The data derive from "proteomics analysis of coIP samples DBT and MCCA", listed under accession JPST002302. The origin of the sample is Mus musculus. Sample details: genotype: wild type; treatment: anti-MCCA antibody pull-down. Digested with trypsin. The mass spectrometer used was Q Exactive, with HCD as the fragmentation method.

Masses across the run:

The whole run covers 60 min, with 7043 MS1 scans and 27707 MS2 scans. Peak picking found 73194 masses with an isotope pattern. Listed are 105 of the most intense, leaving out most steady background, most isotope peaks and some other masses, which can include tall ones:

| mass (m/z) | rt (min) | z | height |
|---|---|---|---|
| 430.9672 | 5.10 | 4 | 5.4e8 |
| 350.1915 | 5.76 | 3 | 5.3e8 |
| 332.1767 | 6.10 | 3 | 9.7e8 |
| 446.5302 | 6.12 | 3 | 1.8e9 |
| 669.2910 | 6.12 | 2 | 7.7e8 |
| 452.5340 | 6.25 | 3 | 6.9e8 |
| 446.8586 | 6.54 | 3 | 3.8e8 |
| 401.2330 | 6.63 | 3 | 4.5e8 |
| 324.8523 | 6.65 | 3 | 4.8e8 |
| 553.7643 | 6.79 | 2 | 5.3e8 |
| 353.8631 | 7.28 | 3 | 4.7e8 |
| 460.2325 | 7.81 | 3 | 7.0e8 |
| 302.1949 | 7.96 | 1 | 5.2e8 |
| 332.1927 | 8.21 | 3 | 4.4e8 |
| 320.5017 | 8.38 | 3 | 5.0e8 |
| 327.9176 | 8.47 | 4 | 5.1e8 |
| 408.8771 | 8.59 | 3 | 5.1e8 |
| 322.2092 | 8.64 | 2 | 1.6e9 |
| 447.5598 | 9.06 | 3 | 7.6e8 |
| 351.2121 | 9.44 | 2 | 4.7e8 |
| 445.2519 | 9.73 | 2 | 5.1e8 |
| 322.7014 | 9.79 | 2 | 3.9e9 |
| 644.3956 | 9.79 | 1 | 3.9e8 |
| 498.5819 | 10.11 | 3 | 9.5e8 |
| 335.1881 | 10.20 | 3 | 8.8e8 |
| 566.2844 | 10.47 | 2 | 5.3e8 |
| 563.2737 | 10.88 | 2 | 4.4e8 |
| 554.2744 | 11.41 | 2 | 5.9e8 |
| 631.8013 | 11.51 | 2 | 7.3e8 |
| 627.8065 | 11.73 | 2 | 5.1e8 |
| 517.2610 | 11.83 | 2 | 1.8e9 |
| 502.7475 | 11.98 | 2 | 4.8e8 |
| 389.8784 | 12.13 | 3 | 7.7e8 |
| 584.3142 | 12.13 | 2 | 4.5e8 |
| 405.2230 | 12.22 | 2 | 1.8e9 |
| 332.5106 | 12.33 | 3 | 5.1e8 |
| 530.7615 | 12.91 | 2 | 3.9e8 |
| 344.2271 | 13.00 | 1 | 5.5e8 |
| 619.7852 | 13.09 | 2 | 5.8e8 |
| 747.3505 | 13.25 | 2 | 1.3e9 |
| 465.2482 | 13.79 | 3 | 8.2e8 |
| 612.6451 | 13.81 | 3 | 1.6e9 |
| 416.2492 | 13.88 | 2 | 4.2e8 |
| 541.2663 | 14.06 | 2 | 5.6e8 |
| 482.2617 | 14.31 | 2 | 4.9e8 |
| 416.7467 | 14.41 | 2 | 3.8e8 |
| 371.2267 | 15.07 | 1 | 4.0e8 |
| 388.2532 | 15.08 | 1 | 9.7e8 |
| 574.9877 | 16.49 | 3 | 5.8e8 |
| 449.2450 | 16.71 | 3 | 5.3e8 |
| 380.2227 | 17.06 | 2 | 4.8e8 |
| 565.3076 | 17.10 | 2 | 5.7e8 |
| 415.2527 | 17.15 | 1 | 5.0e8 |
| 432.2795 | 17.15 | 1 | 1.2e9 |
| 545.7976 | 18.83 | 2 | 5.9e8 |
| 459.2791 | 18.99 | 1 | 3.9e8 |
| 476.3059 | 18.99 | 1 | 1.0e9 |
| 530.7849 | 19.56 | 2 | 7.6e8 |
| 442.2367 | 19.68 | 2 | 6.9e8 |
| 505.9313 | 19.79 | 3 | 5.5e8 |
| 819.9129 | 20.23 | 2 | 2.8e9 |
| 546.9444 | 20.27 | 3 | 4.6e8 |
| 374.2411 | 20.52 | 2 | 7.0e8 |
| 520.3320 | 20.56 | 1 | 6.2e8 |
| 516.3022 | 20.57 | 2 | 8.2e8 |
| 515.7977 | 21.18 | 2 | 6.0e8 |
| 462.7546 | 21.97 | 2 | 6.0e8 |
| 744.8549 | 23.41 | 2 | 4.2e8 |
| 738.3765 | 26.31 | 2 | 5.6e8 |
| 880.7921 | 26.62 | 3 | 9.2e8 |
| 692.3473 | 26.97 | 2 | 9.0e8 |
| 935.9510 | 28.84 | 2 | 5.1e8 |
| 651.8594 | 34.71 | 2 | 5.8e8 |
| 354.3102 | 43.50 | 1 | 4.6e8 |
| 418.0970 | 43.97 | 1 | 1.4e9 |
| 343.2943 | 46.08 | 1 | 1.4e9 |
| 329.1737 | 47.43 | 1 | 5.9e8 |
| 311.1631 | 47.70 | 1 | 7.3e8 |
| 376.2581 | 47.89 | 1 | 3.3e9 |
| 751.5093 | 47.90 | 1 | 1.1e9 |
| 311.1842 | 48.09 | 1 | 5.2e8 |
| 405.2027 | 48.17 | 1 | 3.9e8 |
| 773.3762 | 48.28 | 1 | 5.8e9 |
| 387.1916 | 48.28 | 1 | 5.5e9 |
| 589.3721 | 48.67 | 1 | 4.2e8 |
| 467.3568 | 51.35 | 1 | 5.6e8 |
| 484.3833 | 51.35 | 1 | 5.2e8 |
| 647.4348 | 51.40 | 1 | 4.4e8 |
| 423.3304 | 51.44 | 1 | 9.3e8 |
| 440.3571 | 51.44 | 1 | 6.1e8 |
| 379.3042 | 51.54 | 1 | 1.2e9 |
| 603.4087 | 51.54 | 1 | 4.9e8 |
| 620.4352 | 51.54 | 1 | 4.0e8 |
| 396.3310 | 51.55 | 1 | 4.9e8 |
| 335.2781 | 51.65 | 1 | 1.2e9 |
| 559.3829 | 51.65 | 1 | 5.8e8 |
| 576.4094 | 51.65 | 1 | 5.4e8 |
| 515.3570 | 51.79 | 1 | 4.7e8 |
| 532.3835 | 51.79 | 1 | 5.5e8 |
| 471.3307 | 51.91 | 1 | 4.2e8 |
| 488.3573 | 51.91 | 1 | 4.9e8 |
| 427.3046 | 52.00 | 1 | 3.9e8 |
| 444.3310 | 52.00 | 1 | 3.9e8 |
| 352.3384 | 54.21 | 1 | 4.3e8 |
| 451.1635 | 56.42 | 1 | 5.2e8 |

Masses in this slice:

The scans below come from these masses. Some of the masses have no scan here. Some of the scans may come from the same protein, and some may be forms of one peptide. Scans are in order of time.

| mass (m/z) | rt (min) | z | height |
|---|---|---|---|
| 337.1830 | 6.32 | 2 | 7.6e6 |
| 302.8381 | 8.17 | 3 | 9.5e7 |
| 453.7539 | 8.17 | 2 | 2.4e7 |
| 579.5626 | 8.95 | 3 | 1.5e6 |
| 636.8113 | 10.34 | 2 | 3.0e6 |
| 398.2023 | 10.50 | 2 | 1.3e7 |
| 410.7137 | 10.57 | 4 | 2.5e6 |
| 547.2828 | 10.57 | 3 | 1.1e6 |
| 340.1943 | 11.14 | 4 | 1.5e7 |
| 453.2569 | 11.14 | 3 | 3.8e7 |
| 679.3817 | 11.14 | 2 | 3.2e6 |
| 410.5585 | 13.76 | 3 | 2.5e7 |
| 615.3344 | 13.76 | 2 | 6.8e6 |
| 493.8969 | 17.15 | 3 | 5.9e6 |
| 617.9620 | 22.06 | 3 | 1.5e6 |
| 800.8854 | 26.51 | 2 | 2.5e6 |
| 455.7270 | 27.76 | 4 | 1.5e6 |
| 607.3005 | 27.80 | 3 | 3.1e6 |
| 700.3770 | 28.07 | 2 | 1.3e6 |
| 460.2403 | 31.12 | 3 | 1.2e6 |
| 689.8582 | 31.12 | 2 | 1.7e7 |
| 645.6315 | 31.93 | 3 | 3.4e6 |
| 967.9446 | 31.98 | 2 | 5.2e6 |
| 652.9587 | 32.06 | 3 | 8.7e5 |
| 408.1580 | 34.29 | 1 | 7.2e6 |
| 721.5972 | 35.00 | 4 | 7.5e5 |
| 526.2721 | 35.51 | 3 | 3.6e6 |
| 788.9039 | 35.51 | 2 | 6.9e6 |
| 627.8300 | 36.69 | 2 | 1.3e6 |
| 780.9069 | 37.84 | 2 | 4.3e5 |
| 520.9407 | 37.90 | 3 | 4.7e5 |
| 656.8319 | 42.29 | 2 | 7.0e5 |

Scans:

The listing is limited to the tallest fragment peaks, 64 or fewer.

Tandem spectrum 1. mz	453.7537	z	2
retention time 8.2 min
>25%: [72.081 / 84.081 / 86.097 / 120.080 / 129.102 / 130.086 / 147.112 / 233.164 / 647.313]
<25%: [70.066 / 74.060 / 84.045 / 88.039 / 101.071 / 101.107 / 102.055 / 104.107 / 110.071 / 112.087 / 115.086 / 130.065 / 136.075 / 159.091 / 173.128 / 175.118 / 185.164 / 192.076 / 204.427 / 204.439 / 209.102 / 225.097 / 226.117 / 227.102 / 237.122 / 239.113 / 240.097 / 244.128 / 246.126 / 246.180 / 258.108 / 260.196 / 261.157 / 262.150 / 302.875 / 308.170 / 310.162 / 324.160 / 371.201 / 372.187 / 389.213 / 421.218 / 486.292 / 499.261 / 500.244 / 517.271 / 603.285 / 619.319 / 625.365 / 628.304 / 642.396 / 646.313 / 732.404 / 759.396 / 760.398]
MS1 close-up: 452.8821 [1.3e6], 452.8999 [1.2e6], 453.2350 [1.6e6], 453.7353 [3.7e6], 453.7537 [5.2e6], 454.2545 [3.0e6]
Call: TYRPEIK
P(correct): 95%
From: Laminin subunit alpha-2 (Lama2, Q60675)
Annotation:
* 70.066 = Imm-P
* 74.060 = a1
* 84.045 = Imm-E-H2O
* 84.081 = Imm-K-NH3
* 86.097 = Imm-L/I
* 101.107 = Imm-K
* 102.055 = Imm-E
* 112.087 = Imm-R-NH3
* 129.102 = y1-H2O
* 130.086 = y1-NH3
* 136.075 = Imm-Y
* 147.112 = y1
* 237.122 = a2
* 260.196 = y2
* 324.160 = b5 2+
* 372.187 = b6-NH3 2+
* 421.218 = b3
* 486.292 = y4
* 619.319 = a5
* 625.365 = y5-NH3
* 642.396 = y5
* 647.313 = b5
* 732.404 = a6
* 760.398 = b6

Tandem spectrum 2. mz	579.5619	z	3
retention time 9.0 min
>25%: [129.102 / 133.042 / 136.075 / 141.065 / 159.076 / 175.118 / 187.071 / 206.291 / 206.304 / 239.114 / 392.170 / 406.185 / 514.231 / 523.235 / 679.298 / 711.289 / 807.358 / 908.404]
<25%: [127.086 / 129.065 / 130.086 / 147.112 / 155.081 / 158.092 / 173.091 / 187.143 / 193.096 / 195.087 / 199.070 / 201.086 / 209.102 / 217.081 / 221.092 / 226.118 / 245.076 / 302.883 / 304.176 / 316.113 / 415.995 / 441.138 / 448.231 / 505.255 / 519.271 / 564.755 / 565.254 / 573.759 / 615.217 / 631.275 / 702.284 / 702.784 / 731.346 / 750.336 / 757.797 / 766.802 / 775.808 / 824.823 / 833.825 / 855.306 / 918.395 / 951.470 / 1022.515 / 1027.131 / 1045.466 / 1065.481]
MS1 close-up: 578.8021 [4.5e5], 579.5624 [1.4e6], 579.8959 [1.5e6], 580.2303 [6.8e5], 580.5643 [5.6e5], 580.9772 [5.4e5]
Call: ADEC[+57.0215]DTHTGAC[+71.0371]LGC[+57.0215]R
P(correct): 90%
From: Laminin subunit beta-2 (Lamb2, Q61292)
Annotation:
* 129.065 = internal GA
* 133.042 = Imm-C(cam)
* 158.092 = y1-NH3
* 159.076 = a2
* 175.118 = y1
* 187.071 = b2
* 199.070 = internal DT-H2O
* 217.081 = internal DT
* 239.114 = internal TH
* 245.076 = internal DE
* 316.113 = b3
* 392.170 = y3
* 505.255 = y4
* 514.231 = y9-H2O 2+
* 523.235 = y9 2+
* 564.755 = y10-H2O 2+
* 573.759 = y10 2+
* 631.275 = y11 2+
* 679.298 = y5
* 702.284 = y12-H2O 2+
* 702.784 = y12-H2O 2+ isotope
* 711.289 = y12 2+
* 750.336 = y6
* 766.802 = y13-H2O 2+
* 775.808 = y13 2+
* 807.358 = y7
* 908.404 = y8
* 1045.466 = y9

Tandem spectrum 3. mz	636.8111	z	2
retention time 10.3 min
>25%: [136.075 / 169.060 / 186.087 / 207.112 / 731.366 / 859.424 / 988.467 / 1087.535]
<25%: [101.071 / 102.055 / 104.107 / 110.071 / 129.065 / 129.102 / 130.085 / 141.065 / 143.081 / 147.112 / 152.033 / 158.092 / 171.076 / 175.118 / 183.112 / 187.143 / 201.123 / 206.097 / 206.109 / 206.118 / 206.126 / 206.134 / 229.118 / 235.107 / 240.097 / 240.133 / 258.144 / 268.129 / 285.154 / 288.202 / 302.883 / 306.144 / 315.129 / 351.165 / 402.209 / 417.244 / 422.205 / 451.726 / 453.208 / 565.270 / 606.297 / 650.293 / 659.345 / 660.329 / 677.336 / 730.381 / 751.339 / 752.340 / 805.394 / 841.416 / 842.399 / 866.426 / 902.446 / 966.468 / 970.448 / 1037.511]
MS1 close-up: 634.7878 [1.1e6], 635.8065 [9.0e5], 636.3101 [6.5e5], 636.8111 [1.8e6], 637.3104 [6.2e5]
Call: GQVEQANQ[+0.9840]ELR
P(correct): 40%
Alternatives: GQVEQAN[+0.9840]QELR, probability 40%; GQVEQ[+0.9840]ANQELR, probability 15%
From: Laminin subunit beta-2 (Lamb2, Q61292)
Annotation for the first candidate:
* 101.071 = Imm-Q
* 102.055 = Imm-E
* 158.092 = a2
* 169.060 = b2-NH3
* 175.118 = y1
* 186.087 = b2
* 201.123 = internal VE-CO
* 229.118 = internal VE
* 268.129 = b3-NH3
* 285.154 = b3
* 288.202 = y2
* 315.129 = internal ANQ[+0.9840]
* 417.244 = y3
* 660.329 = y5
* 731.366 = y6
* 841.416 = y7-H2O
* 842.399 = y7-NH3
* 859.424 = y7
* 970.448 = y8-H2O
* 988.467 = y8
* 1087.535 = y9

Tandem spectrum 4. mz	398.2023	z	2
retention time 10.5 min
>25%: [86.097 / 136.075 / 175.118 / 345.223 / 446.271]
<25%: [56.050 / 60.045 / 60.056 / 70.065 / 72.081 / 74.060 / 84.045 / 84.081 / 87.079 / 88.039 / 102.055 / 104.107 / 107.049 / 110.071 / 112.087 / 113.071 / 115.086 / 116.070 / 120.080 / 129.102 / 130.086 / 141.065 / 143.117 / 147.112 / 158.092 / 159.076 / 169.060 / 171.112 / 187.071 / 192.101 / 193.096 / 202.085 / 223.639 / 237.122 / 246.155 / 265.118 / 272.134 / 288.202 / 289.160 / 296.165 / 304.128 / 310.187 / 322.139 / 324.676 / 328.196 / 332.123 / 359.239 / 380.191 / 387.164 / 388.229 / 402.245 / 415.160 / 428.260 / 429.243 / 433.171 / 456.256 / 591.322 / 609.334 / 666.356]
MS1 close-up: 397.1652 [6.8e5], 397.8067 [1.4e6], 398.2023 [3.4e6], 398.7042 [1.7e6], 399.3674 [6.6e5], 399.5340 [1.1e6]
Call: EGYTGLR
P(correct): 99%
From: Laminin subunit beta-2 (Lamb2, Q61292)
Annotation:
* 74.060 = Imm-T
* 84.045 = Imm-E-H2O
* 86.097 = Imm-L/I
* 102.055 = a1
* 112.087 = Imm-R-NH3
* 136.075 = Imm-Y
* 143.117 = internal GL-CO
* 158.092 = y1-NH3
* 159.076 = a2
* 169.060 = b2-H2O
* 171.112 = internal GL
* 175.118 = y1
* 187.071 = b2
* 223.639 = y4 2+
* 237.122 = internal YT-CO
* 265.118 = internal YT
* 288.202 = y2
* 296.165 = y5-H2O 2+
* 322.139 = a3
* 324.676 = y6-H2O 2+
* 328.196 = y3-NH3
* 332.123 = b3-H2O
* 345.223 = y3
* 428.260 = y4-H2O
* 429.243 = y4-NH3
* 433.171 = b4-H2O
* 446.271 = y4
* 591.322 = y5-H2O
* 609.334 = y5
* 666.356 = y6

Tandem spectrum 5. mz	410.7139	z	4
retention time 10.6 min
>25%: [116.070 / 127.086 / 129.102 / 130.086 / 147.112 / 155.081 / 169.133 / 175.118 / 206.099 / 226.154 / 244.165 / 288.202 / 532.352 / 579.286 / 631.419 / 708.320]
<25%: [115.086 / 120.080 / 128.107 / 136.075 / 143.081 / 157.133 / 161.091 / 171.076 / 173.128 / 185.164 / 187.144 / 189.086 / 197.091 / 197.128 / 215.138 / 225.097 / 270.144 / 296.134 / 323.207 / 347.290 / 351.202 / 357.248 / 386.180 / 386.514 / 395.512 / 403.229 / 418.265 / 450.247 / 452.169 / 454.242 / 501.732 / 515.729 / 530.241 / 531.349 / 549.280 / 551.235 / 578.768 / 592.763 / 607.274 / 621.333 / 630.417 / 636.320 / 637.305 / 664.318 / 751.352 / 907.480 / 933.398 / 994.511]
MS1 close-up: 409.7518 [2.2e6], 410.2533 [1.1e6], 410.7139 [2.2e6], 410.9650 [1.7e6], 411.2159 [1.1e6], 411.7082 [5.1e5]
Call: PGPVSAHSPC[+57.0215]GHVLPK
P(correct): 99%
From: Laminin subunit beta-2 (Lamb2, Q61292)
Annotation:
* 127.086 = a2
* 129.102 = y1-H2O
* 130.086 = y1-NH3
* 147.112 = y1
* 155.081 = b2
* 226.154 = y2-H2O
* 244.165 = y2
* 296.134 = internal SAH
* 323.207 = a4
* 351.202 = b4
* 357.248 = y3
* 395.512 = b12 3+
* 452.169 = internal PC[+57.0215]GH
* 454.242 = y8 2+
* 551.235 = internal PC[+57.0215]GHV
* 579.286 = internal PVSAHS
* 592.763 = b12 2+
* 636.320 = y12-H2O 2+
* 664.318 = internal PC[+57.0215]GHVL
* 907.480 = y8
* 994.511 = y9

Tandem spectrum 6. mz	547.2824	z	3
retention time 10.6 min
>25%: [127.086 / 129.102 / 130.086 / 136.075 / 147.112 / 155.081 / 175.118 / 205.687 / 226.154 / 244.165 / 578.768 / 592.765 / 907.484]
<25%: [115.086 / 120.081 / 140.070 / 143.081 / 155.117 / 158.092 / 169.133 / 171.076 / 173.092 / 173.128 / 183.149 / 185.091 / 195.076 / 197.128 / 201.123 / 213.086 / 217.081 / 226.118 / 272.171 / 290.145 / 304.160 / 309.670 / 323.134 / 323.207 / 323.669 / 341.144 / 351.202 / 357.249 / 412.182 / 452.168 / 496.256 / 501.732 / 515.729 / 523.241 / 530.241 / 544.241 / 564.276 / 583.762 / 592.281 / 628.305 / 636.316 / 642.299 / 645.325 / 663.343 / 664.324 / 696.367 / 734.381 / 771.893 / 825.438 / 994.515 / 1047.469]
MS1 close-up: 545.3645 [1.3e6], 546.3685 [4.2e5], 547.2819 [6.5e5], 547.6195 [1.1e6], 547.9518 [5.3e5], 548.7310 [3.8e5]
The same neutral mass as scan 5, at another charge and at about the same time. Recurring here: that scan's b2, b4, b12 2+, y1, y2, y3, y8 and y9.
Call: PGPVSAHSPC[+57.0215]GHVLPK
P(correct): 99%
From: Laminin subunit beta-2 (Lamb2, Q61292)
Annotation:
* 127.086 = a2
* 129.102 = y1-H2O
* 130.086 = y1-NH3
* 147.112 = y1
* 155.081 = b2
* 226.154 = y2-H2O
* 244.165 = y2
* 323.207 = a4
* 323.669 = b7 2+
* 351.202 = b4
* 357.249 = y3
* 452.168 = internal PC[+57.0215]GH
* 583.762 = b12-H2O 2+
* 592.765 = b12 2+
* 636.316 = y12-H2O 2+
* 642.299 = b13 2+
* 645.325 = y12 2+
* 664.324 = internal PC[+57.0215]GHVL
* 734.381 = y14-H2O 2+
* 771.893 = y15 2+
* 907.484 = y8
* 994.515 = y9
* 1047.469 = b11

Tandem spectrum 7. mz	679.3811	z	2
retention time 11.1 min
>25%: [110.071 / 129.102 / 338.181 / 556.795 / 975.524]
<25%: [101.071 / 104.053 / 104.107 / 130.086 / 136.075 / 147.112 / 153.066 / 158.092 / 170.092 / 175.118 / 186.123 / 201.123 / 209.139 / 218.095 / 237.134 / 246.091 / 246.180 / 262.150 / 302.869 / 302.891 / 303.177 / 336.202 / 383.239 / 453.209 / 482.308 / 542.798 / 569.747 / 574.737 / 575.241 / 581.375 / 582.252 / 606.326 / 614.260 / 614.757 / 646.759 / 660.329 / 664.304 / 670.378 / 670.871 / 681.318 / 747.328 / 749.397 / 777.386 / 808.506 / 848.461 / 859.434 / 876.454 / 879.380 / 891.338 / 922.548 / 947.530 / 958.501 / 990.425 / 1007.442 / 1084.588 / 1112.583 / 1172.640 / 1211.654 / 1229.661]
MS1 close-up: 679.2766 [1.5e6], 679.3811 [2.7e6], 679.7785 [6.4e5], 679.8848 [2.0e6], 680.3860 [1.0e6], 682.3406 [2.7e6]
Call: KGSYNNIVVHVK
P(correct): 99%
From: Laminin subunit alpha-2 (Lama2, Q60675)
Annotation:
* 110.071 = Imm-H
* 129.102 = y1-H2O
* 130.086 = y1-NH3
* 136.075 = Imm-Y
* 147.112 = y1
* 186.123 = b2
* 209.139 = internal VH-CO
* 237.134 = internal VH
* 246.180 = y2
* 336.202 = internal VVH
* 383.239 = y3
* 482.308 = y4
* 556.795 = b10 2+
* 581.375 = y5
* 606.326 = b11 2+
* 664.304 = b6
* 670.378 = precursor-H2O 2+
* 670.871 = precursor-NH3 2+
* 749.397 = a7
* 777.386 = b7
* 808.506 = y7
* 848.461 = a8
* 859.434 = b8-NH3
* 876.454 = b8
* 922.548 = y8
* 947.530 = a9
* 958.501 = b9-NH3
* 975.524 = b9
* 1084.588 = a10
* 1112.583 = b10
* 1172.640 = y10
* 1211.654 = b11
* 1229.661 = y11

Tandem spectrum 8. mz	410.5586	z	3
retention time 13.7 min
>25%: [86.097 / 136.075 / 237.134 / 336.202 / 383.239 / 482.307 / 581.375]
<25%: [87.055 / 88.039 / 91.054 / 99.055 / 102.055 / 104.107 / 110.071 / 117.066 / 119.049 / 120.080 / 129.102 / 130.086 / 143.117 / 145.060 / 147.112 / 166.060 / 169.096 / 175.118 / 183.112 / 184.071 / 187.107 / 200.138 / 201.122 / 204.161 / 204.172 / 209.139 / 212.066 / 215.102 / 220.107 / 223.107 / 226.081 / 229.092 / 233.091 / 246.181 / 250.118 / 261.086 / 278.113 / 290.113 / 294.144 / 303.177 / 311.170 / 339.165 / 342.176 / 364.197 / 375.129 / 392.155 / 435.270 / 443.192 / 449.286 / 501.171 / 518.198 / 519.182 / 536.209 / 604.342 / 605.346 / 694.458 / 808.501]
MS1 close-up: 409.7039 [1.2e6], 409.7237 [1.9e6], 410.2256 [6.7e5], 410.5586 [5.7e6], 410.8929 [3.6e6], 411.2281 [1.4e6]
Against scan 7, the neutral mass is about 128.09 Da lighter. The peaks in common include that scan's y1, y2, y3, y4, y5 and y7. Moved by the same mass: scan 7's b6 to 536.209 (b5 here).
Call: GSYNNIVVHVK
P(correct): 99%
From: Laminin subunit alpha-2 (Lama2, Q60675)
Annotation:
* 86.097 = Imm-L/I
* 87.055 = Imm-N
* 110.071 = Imm-H
* 117.066 = a2
* 129.102 = y1-H2O
* 130.086 = y1-NH3
* 136.075 = Imm-Y
* 145.060 = b2
* 147.112 = y1
* 209.139 = internal VH-CO
* 229.092 = internal NN
* 237.134 = internal VH
* 246.181 = y2
* 250.118 = internal YN-CO
* 278.113 = internal YN
* 290.113 = b3-H2O
* 336.202 = internal VVH
* 342.176 = internal NNI
* 383.239 = y3
* 392.155 = internal YNN
* 435.270 = internal VVHV
* 449.286 = internal IVVH
* 482.307 = y4
* 518.198 = b5-H2O
* 519.182 = b5-NH3
* 536.209 = b5
* 581.375 = y5
* 694.458 = y6
* 808.501 = y7

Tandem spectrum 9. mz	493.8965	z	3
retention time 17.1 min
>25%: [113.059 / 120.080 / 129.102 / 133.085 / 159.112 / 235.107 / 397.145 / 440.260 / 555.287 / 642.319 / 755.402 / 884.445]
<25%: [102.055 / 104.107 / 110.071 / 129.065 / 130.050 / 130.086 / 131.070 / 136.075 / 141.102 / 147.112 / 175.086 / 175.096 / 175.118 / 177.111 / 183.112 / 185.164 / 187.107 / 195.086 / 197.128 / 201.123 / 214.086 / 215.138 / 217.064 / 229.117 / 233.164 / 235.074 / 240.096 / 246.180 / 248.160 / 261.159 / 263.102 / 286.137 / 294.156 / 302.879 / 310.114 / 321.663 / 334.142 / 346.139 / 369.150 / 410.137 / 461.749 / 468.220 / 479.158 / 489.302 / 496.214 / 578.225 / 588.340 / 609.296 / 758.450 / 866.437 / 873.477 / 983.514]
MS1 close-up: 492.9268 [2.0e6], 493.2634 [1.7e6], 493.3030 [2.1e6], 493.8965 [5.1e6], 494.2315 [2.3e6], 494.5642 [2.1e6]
Call: DFM[+15.9949]SVELSDGHVK
P(correct): 99%
From: Laminin subunit alpha-2 (Lama2, Q60675)
Annotation:
* 102.055 = Imm-E
* 110.071 = Imm-H
* 120.080 = Imm-F
* 129.102 = y1-H2O
* 130.086 = y1-NH3
* 147.112 = y1
* 159.112 = internal SV-CO
* 183.112 = internal LS-H2O
* 187.107 = internal SV
* 195.086 = internal GH
* 201.123 = internal LS
* 217.064 = internal M[+15.9949]S-H2O
* 229.117 = internal VE
* 235.074 = internal M[+15.9949]S
* 235.107 = a2
* 246.180 = y2
* 263.102 = b2
* 294.156 = internal GHV
* 310.114 = internal DGH
* 321.663 = y6 2+
* 334.142 = internal M[+15.9949]SV
* 346.139 = b3-CH4SO
* 397.145 = internal SDGH
* 410.137 = b3
* 440.260 = y4
* 479.158 = b4-H2O
* 555.287 = y5
* 578.225 = b5-H2O
* 609.296 = y11 2+
* 642.319 = y6
* 755.402 = y7
* 866.437 = y8-H2O
* 884.445 = y8
* 983.514 = y9

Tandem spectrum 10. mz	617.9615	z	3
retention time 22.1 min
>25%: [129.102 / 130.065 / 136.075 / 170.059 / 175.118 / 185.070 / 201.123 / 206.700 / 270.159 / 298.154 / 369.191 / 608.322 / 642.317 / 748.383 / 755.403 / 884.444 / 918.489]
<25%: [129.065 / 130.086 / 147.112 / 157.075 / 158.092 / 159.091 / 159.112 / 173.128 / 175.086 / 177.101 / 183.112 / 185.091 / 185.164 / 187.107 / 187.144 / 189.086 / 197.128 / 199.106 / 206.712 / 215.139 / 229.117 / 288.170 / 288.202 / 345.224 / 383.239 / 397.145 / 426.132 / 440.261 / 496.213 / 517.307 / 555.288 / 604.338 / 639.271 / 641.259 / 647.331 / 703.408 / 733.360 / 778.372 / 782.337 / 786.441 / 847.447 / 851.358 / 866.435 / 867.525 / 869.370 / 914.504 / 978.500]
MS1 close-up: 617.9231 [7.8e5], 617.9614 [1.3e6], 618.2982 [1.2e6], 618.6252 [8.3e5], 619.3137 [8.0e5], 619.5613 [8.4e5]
Relative to scan 9, the neutral mass is about 372.19 Da heavier. Recurring here: that scan's y1, y4, y5, y6, y7 and y8. Shifted by that mass: scan 9's b3 to 782.337 (b6 here).
Call: DLKDFM[+31.9898]SVELSDGHVK
P(correct): 85%
Alternatives: other, probability 15%
From: Laminin subunit alpha-2 (Lama2, Q60675)
Annotation:
* 129.102 = y1-H2O
* 130.086 = y1-NH3
* 147.112 = y1
* 201.123 = a2
* 229.117 = b2
* 383.239 = y3
* 397.145 = internal SDGH
* 426.132 = internal DFM[+31.9898]
* 440.261 = y4
* 555.288 = y5
* 642.317 = y6
* 755.403 = y7
* 782.337 = b6
* 851.358 = b7-H2O
* 866.435 = y8-H2O
* 869.370 = b7
* 884.444 = y8

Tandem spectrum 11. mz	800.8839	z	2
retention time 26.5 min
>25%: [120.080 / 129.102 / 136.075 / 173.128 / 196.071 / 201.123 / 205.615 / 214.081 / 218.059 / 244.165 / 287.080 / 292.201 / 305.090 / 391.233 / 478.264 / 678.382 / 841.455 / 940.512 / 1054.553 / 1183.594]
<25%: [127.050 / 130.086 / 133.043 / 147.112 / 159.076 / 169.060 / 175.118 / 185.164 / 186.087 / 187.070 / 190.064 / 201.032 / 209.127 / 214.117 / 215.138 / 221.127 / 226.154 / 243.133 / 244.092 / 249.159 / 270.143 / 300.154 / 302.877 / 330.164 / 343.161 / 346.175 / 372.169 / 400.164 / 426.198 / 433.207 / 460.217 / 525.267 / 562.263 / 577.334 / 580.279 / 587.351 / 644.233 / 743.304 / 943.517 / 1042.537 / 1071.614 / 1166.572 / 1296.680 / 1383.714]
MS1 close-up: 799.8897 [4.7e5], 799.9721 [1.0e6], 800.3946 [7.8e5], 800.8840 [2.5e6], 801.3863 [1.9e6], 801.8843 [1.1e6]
Call: GC[+57.0215]SLENVYTVSFPK
P(correct): 99%
From: Laminin subunit alpha-2 (Lama2, Q60675)
Annotation:
* 120.080 = Imm-F
* 129.102 = y1-H2O
* 130.086 = y1-NH3
* 133.043 = Imm-C(cam)
* 136.075 = Imm-Y
* 147.112 = y1
* 173.128 = internal SL-CO
* 190.064 = a2
* 201.123 = internal SL
* 214.117 = internal NV
* 215.138 = internal LE-CO
* 218.059 = b2
* 226.154 = y2-H2O
* 243.133 = internal LE
* 244.092 = internal EN
* 244.165 = y2
* 287.080 = b3-H2O
* 305.090 = b3
* 330.164 = internal SLE
* 343.161 = internal ENV
* 391.233 = y3
* 400.164 = b4-H2O
* 478.264 = y4
* 577.334 = y5
* 644.233 = b6-NH3
* 678.382 = y6
* 743.304 = b7-NH3
* 940.512 = y8
* 1054.553 = y9
* 1166.572 = y10-NH3
* 1183.594 = y10
* 1296.680 = y11
* 1383.714 = y12

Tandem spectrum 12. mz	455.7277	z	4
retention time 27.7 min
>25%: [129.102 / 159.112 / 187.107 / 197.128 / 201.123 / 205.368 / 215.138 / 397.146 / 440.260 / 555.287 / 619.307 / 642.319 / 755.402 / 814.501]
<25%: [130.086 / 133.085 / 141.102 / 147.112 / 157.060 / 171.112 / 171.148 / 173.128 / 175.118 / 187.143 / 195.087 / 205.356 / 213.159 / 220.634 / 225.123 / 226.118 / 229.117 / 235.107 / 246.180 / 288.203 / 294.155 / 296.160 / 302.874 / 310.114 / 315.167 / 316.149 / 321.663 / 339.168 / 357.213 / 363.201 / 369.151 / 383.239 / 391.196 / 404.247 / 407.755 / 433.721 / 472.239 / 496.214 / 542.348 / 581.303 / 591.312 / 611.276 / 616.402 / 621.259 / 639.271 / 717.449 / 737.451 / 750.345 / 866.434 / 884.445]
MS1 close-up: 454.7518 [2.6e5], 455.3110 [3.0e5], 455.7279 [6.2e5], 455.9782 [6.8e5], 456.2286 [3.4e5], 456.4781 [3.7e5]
Compared with scan 10, the neutral mass is about 31.98 Da lighter. Recurring here: that scan's b2, y1, y3, y4, y5, y6, y7 and y8. Shifted by that mass: scan 10's b6 to 750.345.
Call: DLKDFMSVELSDGHVK
P(correct): 99%
From: Laminin subunit alpha-2 (Lama2, Q60675)
Annotation:
* 129.102 = y1-H2O
* 130.086 = y1-NH3
* 147.112 = y1
* 159.112 = internal SV-CO
* 187.107 = internal SV
* 195.087 = internal GH
* 201.123 = a2
* 220.634 = y4 2+
* 229.117 = b2
* 246.180 = y2
* 294.155 = internal GHV
* 310.114 = internal DGH
* 316.149 = internal SVE
* 321.663 = y6 2+
* 357.213 = b3
* 383.239 = y3
* 391.196 = internal KDF
* 397.146 = internal SDGH
* 433.721 = y8-H2O 2+
* 440.260 = y4
* 472.239 = b4
* 555.287 = y5
* 591.312 = a5
* 619.307 = b5
* 642.319 = y6
* 750.345 = b6
* 755.402 = y7
* 866.434 = y8-H2O
* 884.445 = y8

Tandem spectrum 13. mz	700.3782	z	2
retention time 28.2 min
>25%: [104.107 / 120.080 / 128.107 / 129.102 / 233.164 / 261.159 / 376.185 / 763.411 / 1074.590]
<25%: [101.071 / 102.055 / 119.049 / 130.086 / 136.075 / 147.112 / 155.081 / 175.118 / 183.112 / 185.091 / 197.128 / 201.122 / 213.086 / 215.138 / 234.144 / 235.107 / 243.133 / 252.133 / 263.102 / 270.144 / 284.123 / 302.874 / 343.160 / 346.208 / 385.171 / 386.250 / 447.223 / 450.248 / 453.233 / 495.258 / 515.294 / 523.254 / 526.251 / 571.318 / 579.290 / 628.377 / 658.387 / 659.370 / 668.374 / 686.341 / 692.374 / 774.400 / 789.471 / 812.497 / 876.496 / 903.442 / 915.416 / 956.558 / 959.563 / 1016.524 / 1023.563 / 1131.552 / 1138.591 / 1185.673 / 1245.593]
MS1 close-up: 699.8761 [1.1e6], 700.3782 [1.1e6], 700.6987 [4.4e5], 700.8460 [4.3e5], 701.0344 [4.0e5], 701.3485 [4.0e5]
Call: FIDFLAIEM[+15.9949]RK isolated at M+1
P(correct): 99%
From: Laminin subunit alpha-2 (Lama2, Q60675)
Annotation:
* 102.055 = Imm-E
* 120.080 = Imm-F
* 129.102 = y1-H2O
* 130.086 = y1-NH3
* 147.112 = y1
* 215.138 = internal IE-CO
* 233.164 = a2
* 235.107 = internal DF-CO
* 243.133 = internal IE
* 261.159 = b2
* 263.102 = internal DF
* 376.185 = b3
* 386.250 = y3-CH4SO
* 447.223 = internal DFLA
* 450.248 = y3
* 495.258 = a4
* 515.294 = y4-CH4SO
* 523.254 = b4
* 579.290 = y4
* 628.377 = y5-CH4SO
* 692.374 = y5
* 763.411 = y6
* 812.497 = y7-CH4SO
* 876.496 = y7
* 959.563 = y8-CH4SO
* 1023.563 = y8
* 1074.590 = y9-CH4SO
* 1138.591 = y9

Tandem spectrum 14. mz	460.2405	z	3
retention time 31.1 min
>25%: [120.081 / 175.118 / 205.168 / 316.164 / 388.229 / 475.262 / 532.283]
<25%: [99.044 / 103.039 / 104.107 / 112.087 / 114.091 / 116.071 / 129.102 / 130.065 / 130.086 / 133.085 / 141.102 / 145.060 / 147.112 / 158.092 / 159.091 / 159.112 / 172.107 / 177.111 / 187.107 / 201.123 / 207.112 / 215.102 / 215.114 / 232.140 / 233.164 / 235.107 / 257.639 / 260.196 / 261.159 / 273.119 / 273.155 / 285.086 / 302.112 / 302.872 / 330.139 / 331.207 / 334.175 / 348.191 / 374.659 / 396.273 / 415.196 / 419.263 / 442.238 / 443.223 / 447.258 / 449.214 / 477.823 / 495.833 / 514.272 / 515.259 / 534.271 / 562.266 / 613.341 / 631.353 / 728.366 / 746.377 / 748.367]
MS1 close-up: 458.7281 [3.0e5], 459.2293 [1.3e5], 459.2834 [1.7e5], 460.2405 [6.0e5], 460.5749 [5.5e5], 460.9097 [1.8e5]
Call: VSFLWDVGSGVGR
P(correct): 99%
From: Laminin subunit alpha-2 (Lama2, Q60675)
Annotation:
* 112.087 = Imm-R-NH3
* 120.081 = Imm-F
* 145.060 = internal GS
* 158.092 = y1-NH3
* 159.091 = Imm-W
* 159.112 = a2
* 175.118 = y1
* 187.107 = b2
* 207.112 = internal SF-CO
* 215.102 = internal DV
* 215.114 = y2-NH3
* 232.140 = y2
* 233.164 = internal FL-CO
* 235.107 = internal SF
* 257.639 = y6-H2O 2+
* 261.159 = internal FL
* 302.112 = internal WD
* 316.164 = b3-H2O
* 331.207 = y3
* 334.175 = b3
* 348.191 = internal SFL
* 388.229 = y4
* 415.196 = internal LWD
* 419.263 = a4
* 447.258 = b4
* 475.262 = y5
* 514.272 = y6-H2O
* 515.259 = y6-NH3
* 532.283 = y6
* 534.271 = internal SFLW
* 562.266 = internal FLWD
* 613.341 = y7-H2O
* 631.353 = y7
* 728.366 = y8-H2O
* 746.377 = y8
* 748.367 = b6

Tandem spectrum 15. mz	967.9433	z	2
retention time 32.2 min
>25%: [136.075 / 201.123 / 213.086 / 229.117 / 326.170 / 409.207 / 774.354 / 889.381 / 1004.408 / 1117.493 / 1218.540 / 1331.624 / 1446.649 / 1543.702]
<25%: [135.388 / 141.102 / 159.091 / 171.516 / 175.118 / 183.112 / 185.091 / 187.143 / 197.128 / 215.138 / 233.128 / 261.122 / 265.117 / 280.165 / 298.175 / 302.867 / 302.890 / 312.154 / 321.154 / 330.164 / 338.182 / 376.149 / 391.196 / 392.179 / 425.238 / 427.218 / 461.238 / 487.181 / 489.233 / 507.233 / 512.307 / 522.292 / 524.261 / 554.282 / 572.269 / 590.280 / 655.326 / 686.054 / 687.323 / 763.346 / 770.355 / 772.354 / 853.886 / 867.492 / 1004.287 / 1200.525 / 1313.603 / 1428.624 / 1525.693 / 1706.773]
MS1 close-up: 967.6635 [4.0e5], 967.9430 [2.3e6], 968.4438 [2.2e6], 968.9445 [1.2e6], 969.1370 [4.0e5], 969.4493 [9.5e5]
Call: VEYPDLTIDDSYWYR
P(correct): 99%
From: Laminin subunit alpha-2 (Lama2, Q60675)
Annotation:
* 136.075 = Imm-Y
* 159.091 = Imm-W
* 175.118 = y1
* 185.091 = internal PD-CO
* 187.143 = internal LT-CO
* 197.128 = internal LT-H2O
* 201.123 = a2
* 213.086 = internal PD
* 215.138 = internal LT
* 229.117 = b2
* 233.128 = internal YP-CO
* 261.122 = internal YP
* 312.154 = internal DLT-H2O
* 321.154 = y2-NH3
* 326.170 = internal PDL
* 330.164 = internal DLT
* 338.182 = y2
* 376.149 = internal YPD
* 392.179 = b3
* 427.218 = internal PDLT
* 461.238 = a4
* 489.233 = b4
* 507.233 = y3-NH3
* 524.261 = y3
* 655.326 = internal PDLTID
* 687.323 = y4
* 763.346 = y12-H2O 2+
* 772.354 = y12 2+
* 774.354 = y5
* 853.886 = y13 2+
* 889.381 = y6
* 1004.408 = y7
* 1117.493 = y8
* 1200.525 = y9-H2O
* 1218.540 = y9
* 1313.603 = y10-H2O
* 1331.624 = y10
* 1446.649 = y11
* 1525.693 = y12-H2O
* 1543.702 = y12
* 1706.773 = y13

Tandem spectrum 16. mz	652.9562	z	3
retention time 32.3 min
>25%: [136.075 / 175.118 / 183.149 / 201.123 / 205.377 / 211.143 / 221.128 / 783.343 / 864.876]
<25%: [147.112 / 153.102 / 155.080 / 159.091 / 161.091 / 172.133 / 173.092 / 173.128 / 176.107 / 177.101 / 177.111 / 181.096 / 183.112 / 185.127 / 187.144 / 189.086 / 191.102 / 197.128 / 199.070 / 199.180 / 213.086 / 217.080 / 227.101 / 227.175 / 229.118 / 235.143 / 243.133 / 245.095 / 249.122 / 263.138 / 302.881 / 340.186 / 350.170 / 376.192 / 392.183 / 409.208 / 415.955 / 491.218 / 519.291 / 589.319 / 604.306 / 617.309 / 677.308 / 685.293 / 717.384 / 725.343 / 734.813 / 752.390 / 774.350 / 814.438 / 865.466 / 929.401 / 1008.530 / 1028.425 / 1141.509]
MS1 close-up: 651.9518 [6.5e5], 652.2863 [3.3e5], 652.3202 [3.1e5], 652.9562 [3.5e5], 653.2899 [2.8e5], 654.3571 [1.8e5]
Compared with scan 15, this peptide measures about 21.97 Da heavier. Recurring here: scan 15's b2, b3, y1 and y5. Moved by the same mass, divided by the ion's charge: that scan's y12 2+ to 783.343, y13 2+ to 864.876.
Call: VEYPDLTIDDSYWYR, carrying a sodium ion in place of a proton (+21.982 Da) at an undetermined site
P(correct): 90%
From: Laminin subunit alpha-2 (Lama2, Q60675)
Annotation:
* 136.075 = Imm-Y
* 159.091 = Imm-W
* 175.118 = y1
* 201.123 = a2
* 229.118 = b2
* 392.183 = b3
* 677.308 = y10 2+
* 734.813 = y11 2+
* 774.350 = y5
* 783.343 = y12 2+
* 864.876 = y13 2+
* 929.401 = y14 2+

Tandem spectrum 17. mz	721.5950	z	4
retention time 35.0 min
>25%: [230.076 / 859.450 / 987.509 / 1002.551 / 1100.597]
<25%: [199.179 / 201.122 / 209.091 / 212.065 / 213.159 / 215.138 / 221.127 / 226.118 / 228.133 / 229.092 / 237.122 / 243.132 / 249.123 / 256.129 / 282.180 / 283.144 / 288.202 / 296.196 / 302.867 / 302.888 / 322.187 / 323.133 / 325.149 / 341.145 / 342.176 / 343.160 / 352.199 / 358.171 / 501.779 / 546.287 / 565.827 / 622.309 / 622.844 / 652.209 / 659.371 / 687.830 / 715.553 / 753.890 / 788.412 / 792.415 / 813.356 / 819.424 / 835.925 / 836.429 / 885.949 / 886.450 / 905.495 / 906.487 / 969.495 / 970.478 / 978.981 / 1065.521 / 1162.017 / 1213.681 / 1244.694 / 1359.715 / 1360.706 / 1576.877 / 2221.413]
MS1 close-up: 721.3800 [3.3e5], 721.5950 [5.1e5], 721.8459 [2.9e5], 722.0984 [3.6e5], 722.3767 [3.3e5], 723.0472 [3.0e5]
Call: VITFTGC[+57.0215]M[+15.9949]GETYFDNKPIGLWNFR isolated at M+1
P(correct): 99%
From: Laminin subunit alpha-2 (Lama2, Q60675)
Annotation:
* 213.159 = b2
* 296.196 = b3-H2O
* 322.187 = y2
* 358.171 = internal DNK
* 501.779 = y8 2+
* 565.827 = y9 2+
* 622.309 = y4
* 622.844 = y10 2+
* 753.890 = y12 2+
* 792.415 = y6
* 885.949 = y14 2+
* 886.450 = y14 2+ isotope
* 905.495 = y7
* 970.478 = y16-NH3 2+
* 978.981 = y16 2+
* 1002.551 = y8
* 1244.694 = y10
* 1359.715 = y11
* 1360.706 = y11 isotope

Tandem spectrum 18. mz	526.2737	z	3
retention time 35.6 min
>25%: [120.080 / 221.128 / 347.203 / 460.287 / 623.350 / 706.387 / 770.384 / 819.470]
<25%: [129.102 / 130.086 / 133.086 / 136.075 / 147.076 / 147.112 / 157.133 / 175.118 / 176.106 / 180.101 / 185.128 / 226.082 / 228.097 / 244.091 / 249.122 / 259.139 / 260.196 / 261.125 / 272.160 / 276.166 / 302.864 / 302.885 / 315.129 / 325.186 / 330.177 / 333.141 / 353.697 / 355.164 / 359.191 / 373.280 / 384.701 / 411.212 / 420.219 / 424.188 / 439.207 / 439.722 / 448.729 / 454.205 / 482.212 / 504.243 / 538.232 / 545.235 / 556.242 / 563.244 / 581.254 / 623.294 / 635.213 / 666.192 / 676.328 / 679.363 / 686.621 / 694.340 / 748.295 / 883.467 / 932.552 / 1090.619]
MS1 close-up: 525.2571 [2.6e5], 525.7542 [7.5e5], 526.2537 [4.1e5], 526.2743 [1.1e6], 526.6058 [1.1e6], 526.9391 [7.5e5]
Call: TFSSSALLM[+15.9949]YLATR
P(correct): 99%
From: Laminin subunit alpha-2 (Lama2, Q60675)
Annotation:
* 120.080 = Imm-F
* 136.075 = Imm-Y
* 157.133 = internal AL-CO
* 175.118 = y1
* 185.128 = internal AL
* 221.128 = a2
* 249.122 = b2
* 259.139 = y2-NH3
* 261.125 = internal LM[+15.9949]
* 272.160 = internal SAL
* 276.166 = y2
* 330.177 = y3-NH3
* 333.141 = internal SSSA
* 347.203 = y3
* 359.191 = internal SSAL
* 424.188 = internal LM[+15.9949]Y
* 460.287 = y4
* 563.244 = b6-H2O
* 581.254 = b6
* 623.350 = y5
* 676.328 = b7-H2O
* 694.340 = b7
* 706.387 = y6-CH4SO
* 770.384 = y6
* 819.470 = y7-CH4SO
* 883.467 = y7
* 932.552 = y8-CH4SO
* 1090.619 = y10-CH4SO

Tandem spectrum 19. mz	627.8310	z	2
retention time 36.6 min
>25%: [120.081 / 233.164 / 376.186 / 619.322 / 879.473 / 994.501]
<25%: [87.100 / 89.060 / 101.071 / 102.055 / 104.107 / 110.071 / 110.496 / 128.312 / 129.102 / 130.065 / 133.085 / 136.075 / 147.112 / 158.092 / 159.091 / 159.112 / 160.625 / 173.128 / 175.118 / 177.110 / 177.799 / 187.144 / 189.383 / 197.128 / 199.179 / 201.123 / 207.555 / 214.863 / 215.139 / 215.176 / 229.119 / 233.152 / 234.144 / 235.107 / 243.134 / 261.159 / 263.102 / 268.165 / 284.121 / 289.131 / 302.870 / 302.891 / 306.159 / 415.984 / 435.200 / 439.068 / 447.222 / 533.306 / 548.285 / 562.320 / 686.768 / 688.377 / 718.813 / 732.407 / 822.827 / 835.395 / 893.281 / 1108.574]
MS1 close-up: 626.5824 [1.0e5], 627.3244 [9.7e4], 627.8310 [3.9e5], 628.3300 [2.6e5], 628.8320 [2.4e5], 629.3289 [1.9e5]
Call: FIDFLAIEMR
P(correct): 99%
From: Laminin subunit alpha-2 (Lama2, Q60675)
Annotation:
* 102.055 = Imm-E
* 120.081 = Imm-F
* 158.092 = y1-NH3
* 175.118 = y1
* 201.123 = internal ID-CO
* 215.139 = internal IE-CO
* 229.119 = internal ID
* 233.164 = a2
* 235.107 = internal DF-CO
* 243.134 = internal IE
* 261.159 = b2
* 263.102 = internal DF
* 289.131 = y2-NH3
* 306.159 = y2
* 376.186 = b3
* 435.200 = y3
* 447.222 = internal DFLA
* 548.285 = y4
* 619.322 = y5
* 732.407 = y6
* 879.473 = y7
* 994.501 = y8

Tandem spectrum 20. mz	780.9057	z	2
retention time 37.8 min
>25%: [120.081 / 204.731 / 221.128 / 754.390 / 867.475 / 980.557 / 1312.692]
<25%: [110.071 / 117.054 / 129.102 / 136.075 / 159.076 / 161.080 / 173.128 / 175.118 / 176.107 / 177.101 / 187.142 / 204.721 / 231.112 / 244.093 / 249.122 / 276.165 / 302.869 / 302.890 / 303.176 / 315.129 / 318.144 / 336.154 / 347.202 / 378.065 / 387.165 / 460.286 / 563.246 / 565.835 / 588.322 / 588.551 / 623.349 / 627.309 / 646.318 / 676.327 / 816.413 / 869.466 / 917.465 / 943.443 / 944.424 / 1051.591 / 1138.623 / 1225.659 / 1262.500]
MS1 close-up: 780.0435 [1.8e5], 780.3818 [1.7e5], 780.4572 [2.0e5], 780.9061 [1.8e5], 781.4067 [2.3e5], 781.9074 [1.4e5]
Against scan 18, this peptide measures about 16.00 Da lighter. Shared peaks include scan 18's b2, y1, y2, y3, y4 and y5. Moved by the same mass: scan 18's y6 to 754.390, y7 to 867.475.
Call: TFSSSALLMYLATR
P(correct): 99%
From: Laminin subunit alpha-2 (Lama2, Q60675)
Annotation:
* 120.081 = Imm-F
* 136.075 = Imm-Y
* 159.076 = internal SA
* 175.118 = y1
* 221.128 = a2
* 231.112 = b2-H2O
* 249.122 = b2
* 276.165 = y2
* 318.144 = b3-H2O
* 336.154 = b3
* 347.202 = y3
* 460.286 = y4
* 563.246 = b6-H2O
* 623.349 = y5
* 676.327 = b7-H2O
* 754.390 = y6
* 867.475 = y7
* 980.557 = y8
* 1051.591 = y9
* 1138.623 = y10
* 1225.659 = y11
* 1312.692 = y12

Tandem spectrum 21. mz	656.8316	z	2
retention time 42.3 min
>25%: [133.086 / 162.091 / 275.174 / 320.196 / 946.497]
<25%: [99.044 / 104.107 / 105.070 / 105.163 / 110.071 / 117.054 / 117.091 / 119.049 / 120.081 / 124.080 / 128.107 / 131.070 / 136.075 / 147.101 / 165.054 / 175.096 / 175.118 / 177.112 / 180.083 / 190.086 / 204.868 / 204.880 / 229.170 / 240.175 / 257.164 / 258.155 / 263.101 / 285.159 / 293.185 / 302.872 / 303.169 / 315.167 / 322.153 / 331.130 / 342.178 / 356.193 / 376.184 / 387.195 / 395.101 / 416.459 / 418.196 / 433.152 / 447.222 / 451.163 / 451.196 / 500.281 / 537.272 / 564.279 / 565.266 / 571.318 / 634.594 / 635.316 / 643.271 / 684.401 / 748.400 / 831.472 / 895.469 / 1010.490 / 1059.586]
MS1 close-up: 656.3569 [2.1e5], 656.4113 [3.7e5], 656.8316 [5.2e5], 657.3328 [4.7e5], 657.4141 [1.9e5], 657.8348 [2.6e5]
Call: [+42.0106]-FIDFLAIEM[+15.9949]R
P(correct): 90%
From: Laminin subunit alpha-2 (Lama2, Q60675)
Annotation:
* 120.081 = Imm-F
* 162.091 = a1
* 175.118 = y1
* 190.086 = b1
* 258.155 = y2-CH4SO
* 275.174 = a2
* 285.159 = b2-H2O
* 303.169 = b2
* 322.153 = y2
* 376.184 = internal IDF
* 387.195 = y3-CH4SO
* 418.196 = b3
* 447.222 = internal DFLA
* 451.196 = y3
* 500.281 = y4-CH4SO
* 537.272 = a4
* 564.279 = y4
* 565.266 = b4
* 571.318 = y5-CH4SO
* 635.316 = y5
* 684.401 = y6-CH4SO
* 748.400 = y6
* 831.472 = y7-CH4SO
* 895.469 = y7
* 946.497 = y8-CH4SO
* 1010.490 = y8
* 1059.586 = y9-CH4SO

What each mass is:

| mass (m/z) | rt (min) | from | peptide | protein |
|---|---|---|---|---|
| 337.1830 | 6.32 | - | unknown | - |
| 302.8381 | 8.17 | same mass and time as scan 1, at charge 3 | TYRPEIK | Lama2 |
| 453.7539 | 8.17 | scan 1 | TYRPEIK | Lama2 |
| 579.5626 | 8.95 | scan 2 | ADEC[+57.0215]DTHTGAC[+71.0371]LGC[+57.0215]R | Lamb2 |
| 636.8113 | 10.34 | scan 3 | GQVEQANQ[+0.9840]ELR (site uncertain) | Lamb2 |
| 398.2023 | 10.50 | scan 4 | EGYTGLR | Lamb2 |
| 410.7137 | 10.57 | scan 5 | PGPVSAHSPC[+57.0215]GHVLPK | Lamb2 |
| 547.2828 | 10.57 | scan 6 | PGPVSAHSPC[+57.0215]GHVLPK | Lamb2 |
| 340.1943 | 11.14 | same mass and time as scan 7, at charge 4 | KGSYNNIVVHVK | Lama2 |
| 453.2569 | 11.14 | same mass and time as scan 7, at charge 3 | KGSYNNIVVHVK | Lama2 |
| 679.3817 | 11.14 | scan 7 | KGSYNNIVVHVK | Lama2 |
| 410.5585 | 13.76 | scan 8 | GSYNNIVVHVK | Lama2 |
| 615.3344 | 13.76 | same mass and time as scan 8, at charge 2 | GSYNNIVVHVK | Lama2 |
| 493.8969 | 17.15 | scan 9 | DFM[+15.9949]SVELSDGHVK | Lama2 |
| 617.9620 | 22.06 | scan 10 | DLKDFM[+31.9898]SVELSDGHVK | Lama2 |
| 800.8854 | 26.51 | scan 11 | GC[+57.0215]SLENVYTVSFPK | Lama2 |
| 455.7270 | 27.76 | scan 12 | DLKDFMSVELSDGHVK | Lama2 |
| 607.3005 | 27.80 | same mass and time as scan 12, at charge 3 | DLKDFMSVELSDGHVK | Lama2 |
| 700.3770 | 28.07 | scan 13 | FIDFLAIEM[+15.9949]RK isolated at M+1 | Lama2 |
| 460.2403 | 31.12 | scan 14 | VSFLWDVGSGVGR | Lama2 |
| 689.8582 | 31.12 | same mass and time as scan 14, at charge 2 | VSFLWDVGSGVGR | Lama2 |
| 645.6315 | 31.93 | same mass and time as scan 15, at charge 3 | VEYPDLTIDDSYWYR | Lama2 |
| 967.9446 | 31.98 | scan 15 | VEYPDLTIDDSYWYR | Lama2 |
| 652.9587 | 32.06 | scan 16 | VEYPDLTIDDSYWYR, carrying a sodium ion in place of a proton (+21.982 Da) at an undetermined site | Lama2 |
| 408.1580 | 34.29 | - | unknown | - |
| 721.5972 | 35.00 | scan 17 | VITFTGC[+57.0215]M[+15.9949]GETYFDNKPIGLWNFR isolated at M+1 | Lama2 |
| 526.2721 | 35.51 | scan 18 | TFSSSALLM[+15.9949]YLATR | Lama2 |
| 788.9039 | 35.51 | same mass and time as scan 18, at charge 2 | TFSSSALLM[+15.9949]YLATR | Lama2 |
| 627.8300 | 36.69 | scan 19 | FIDFLAIEMR | Lama2 |
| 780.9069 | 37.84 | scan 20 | TFSSSALLMYLATR | Lama2 |
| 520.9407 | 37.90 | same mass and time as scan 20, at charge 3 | TFSSSALLMYLATR | Lama2 |
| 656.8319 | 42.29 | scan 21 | [+42.0106]-FIDFLAIEM[+15.9949]R | Lama2 |

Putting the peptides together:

- Scans 1, 7, 8, 9, 10, 11, 12, 13, 14, 15, 16, 17, 18, 19, 20 and 21: 12 peptides of Laminin subunit alpha-2 (Lama2, Q60675). These scans cover residues 2153-2171, 2187-2197, 2200-2227, 2292-2315, 2366-2395 and 2516-2529 of its 3118 residues.
- Scans 2, 3, 4, 5 and 6: 4 peptides of Laminin subunit beta-2 (Lamb2, Q61292). These scans cover residues 648-663, 884-898, 959-965 and 1504-1514 of its 1799 residues.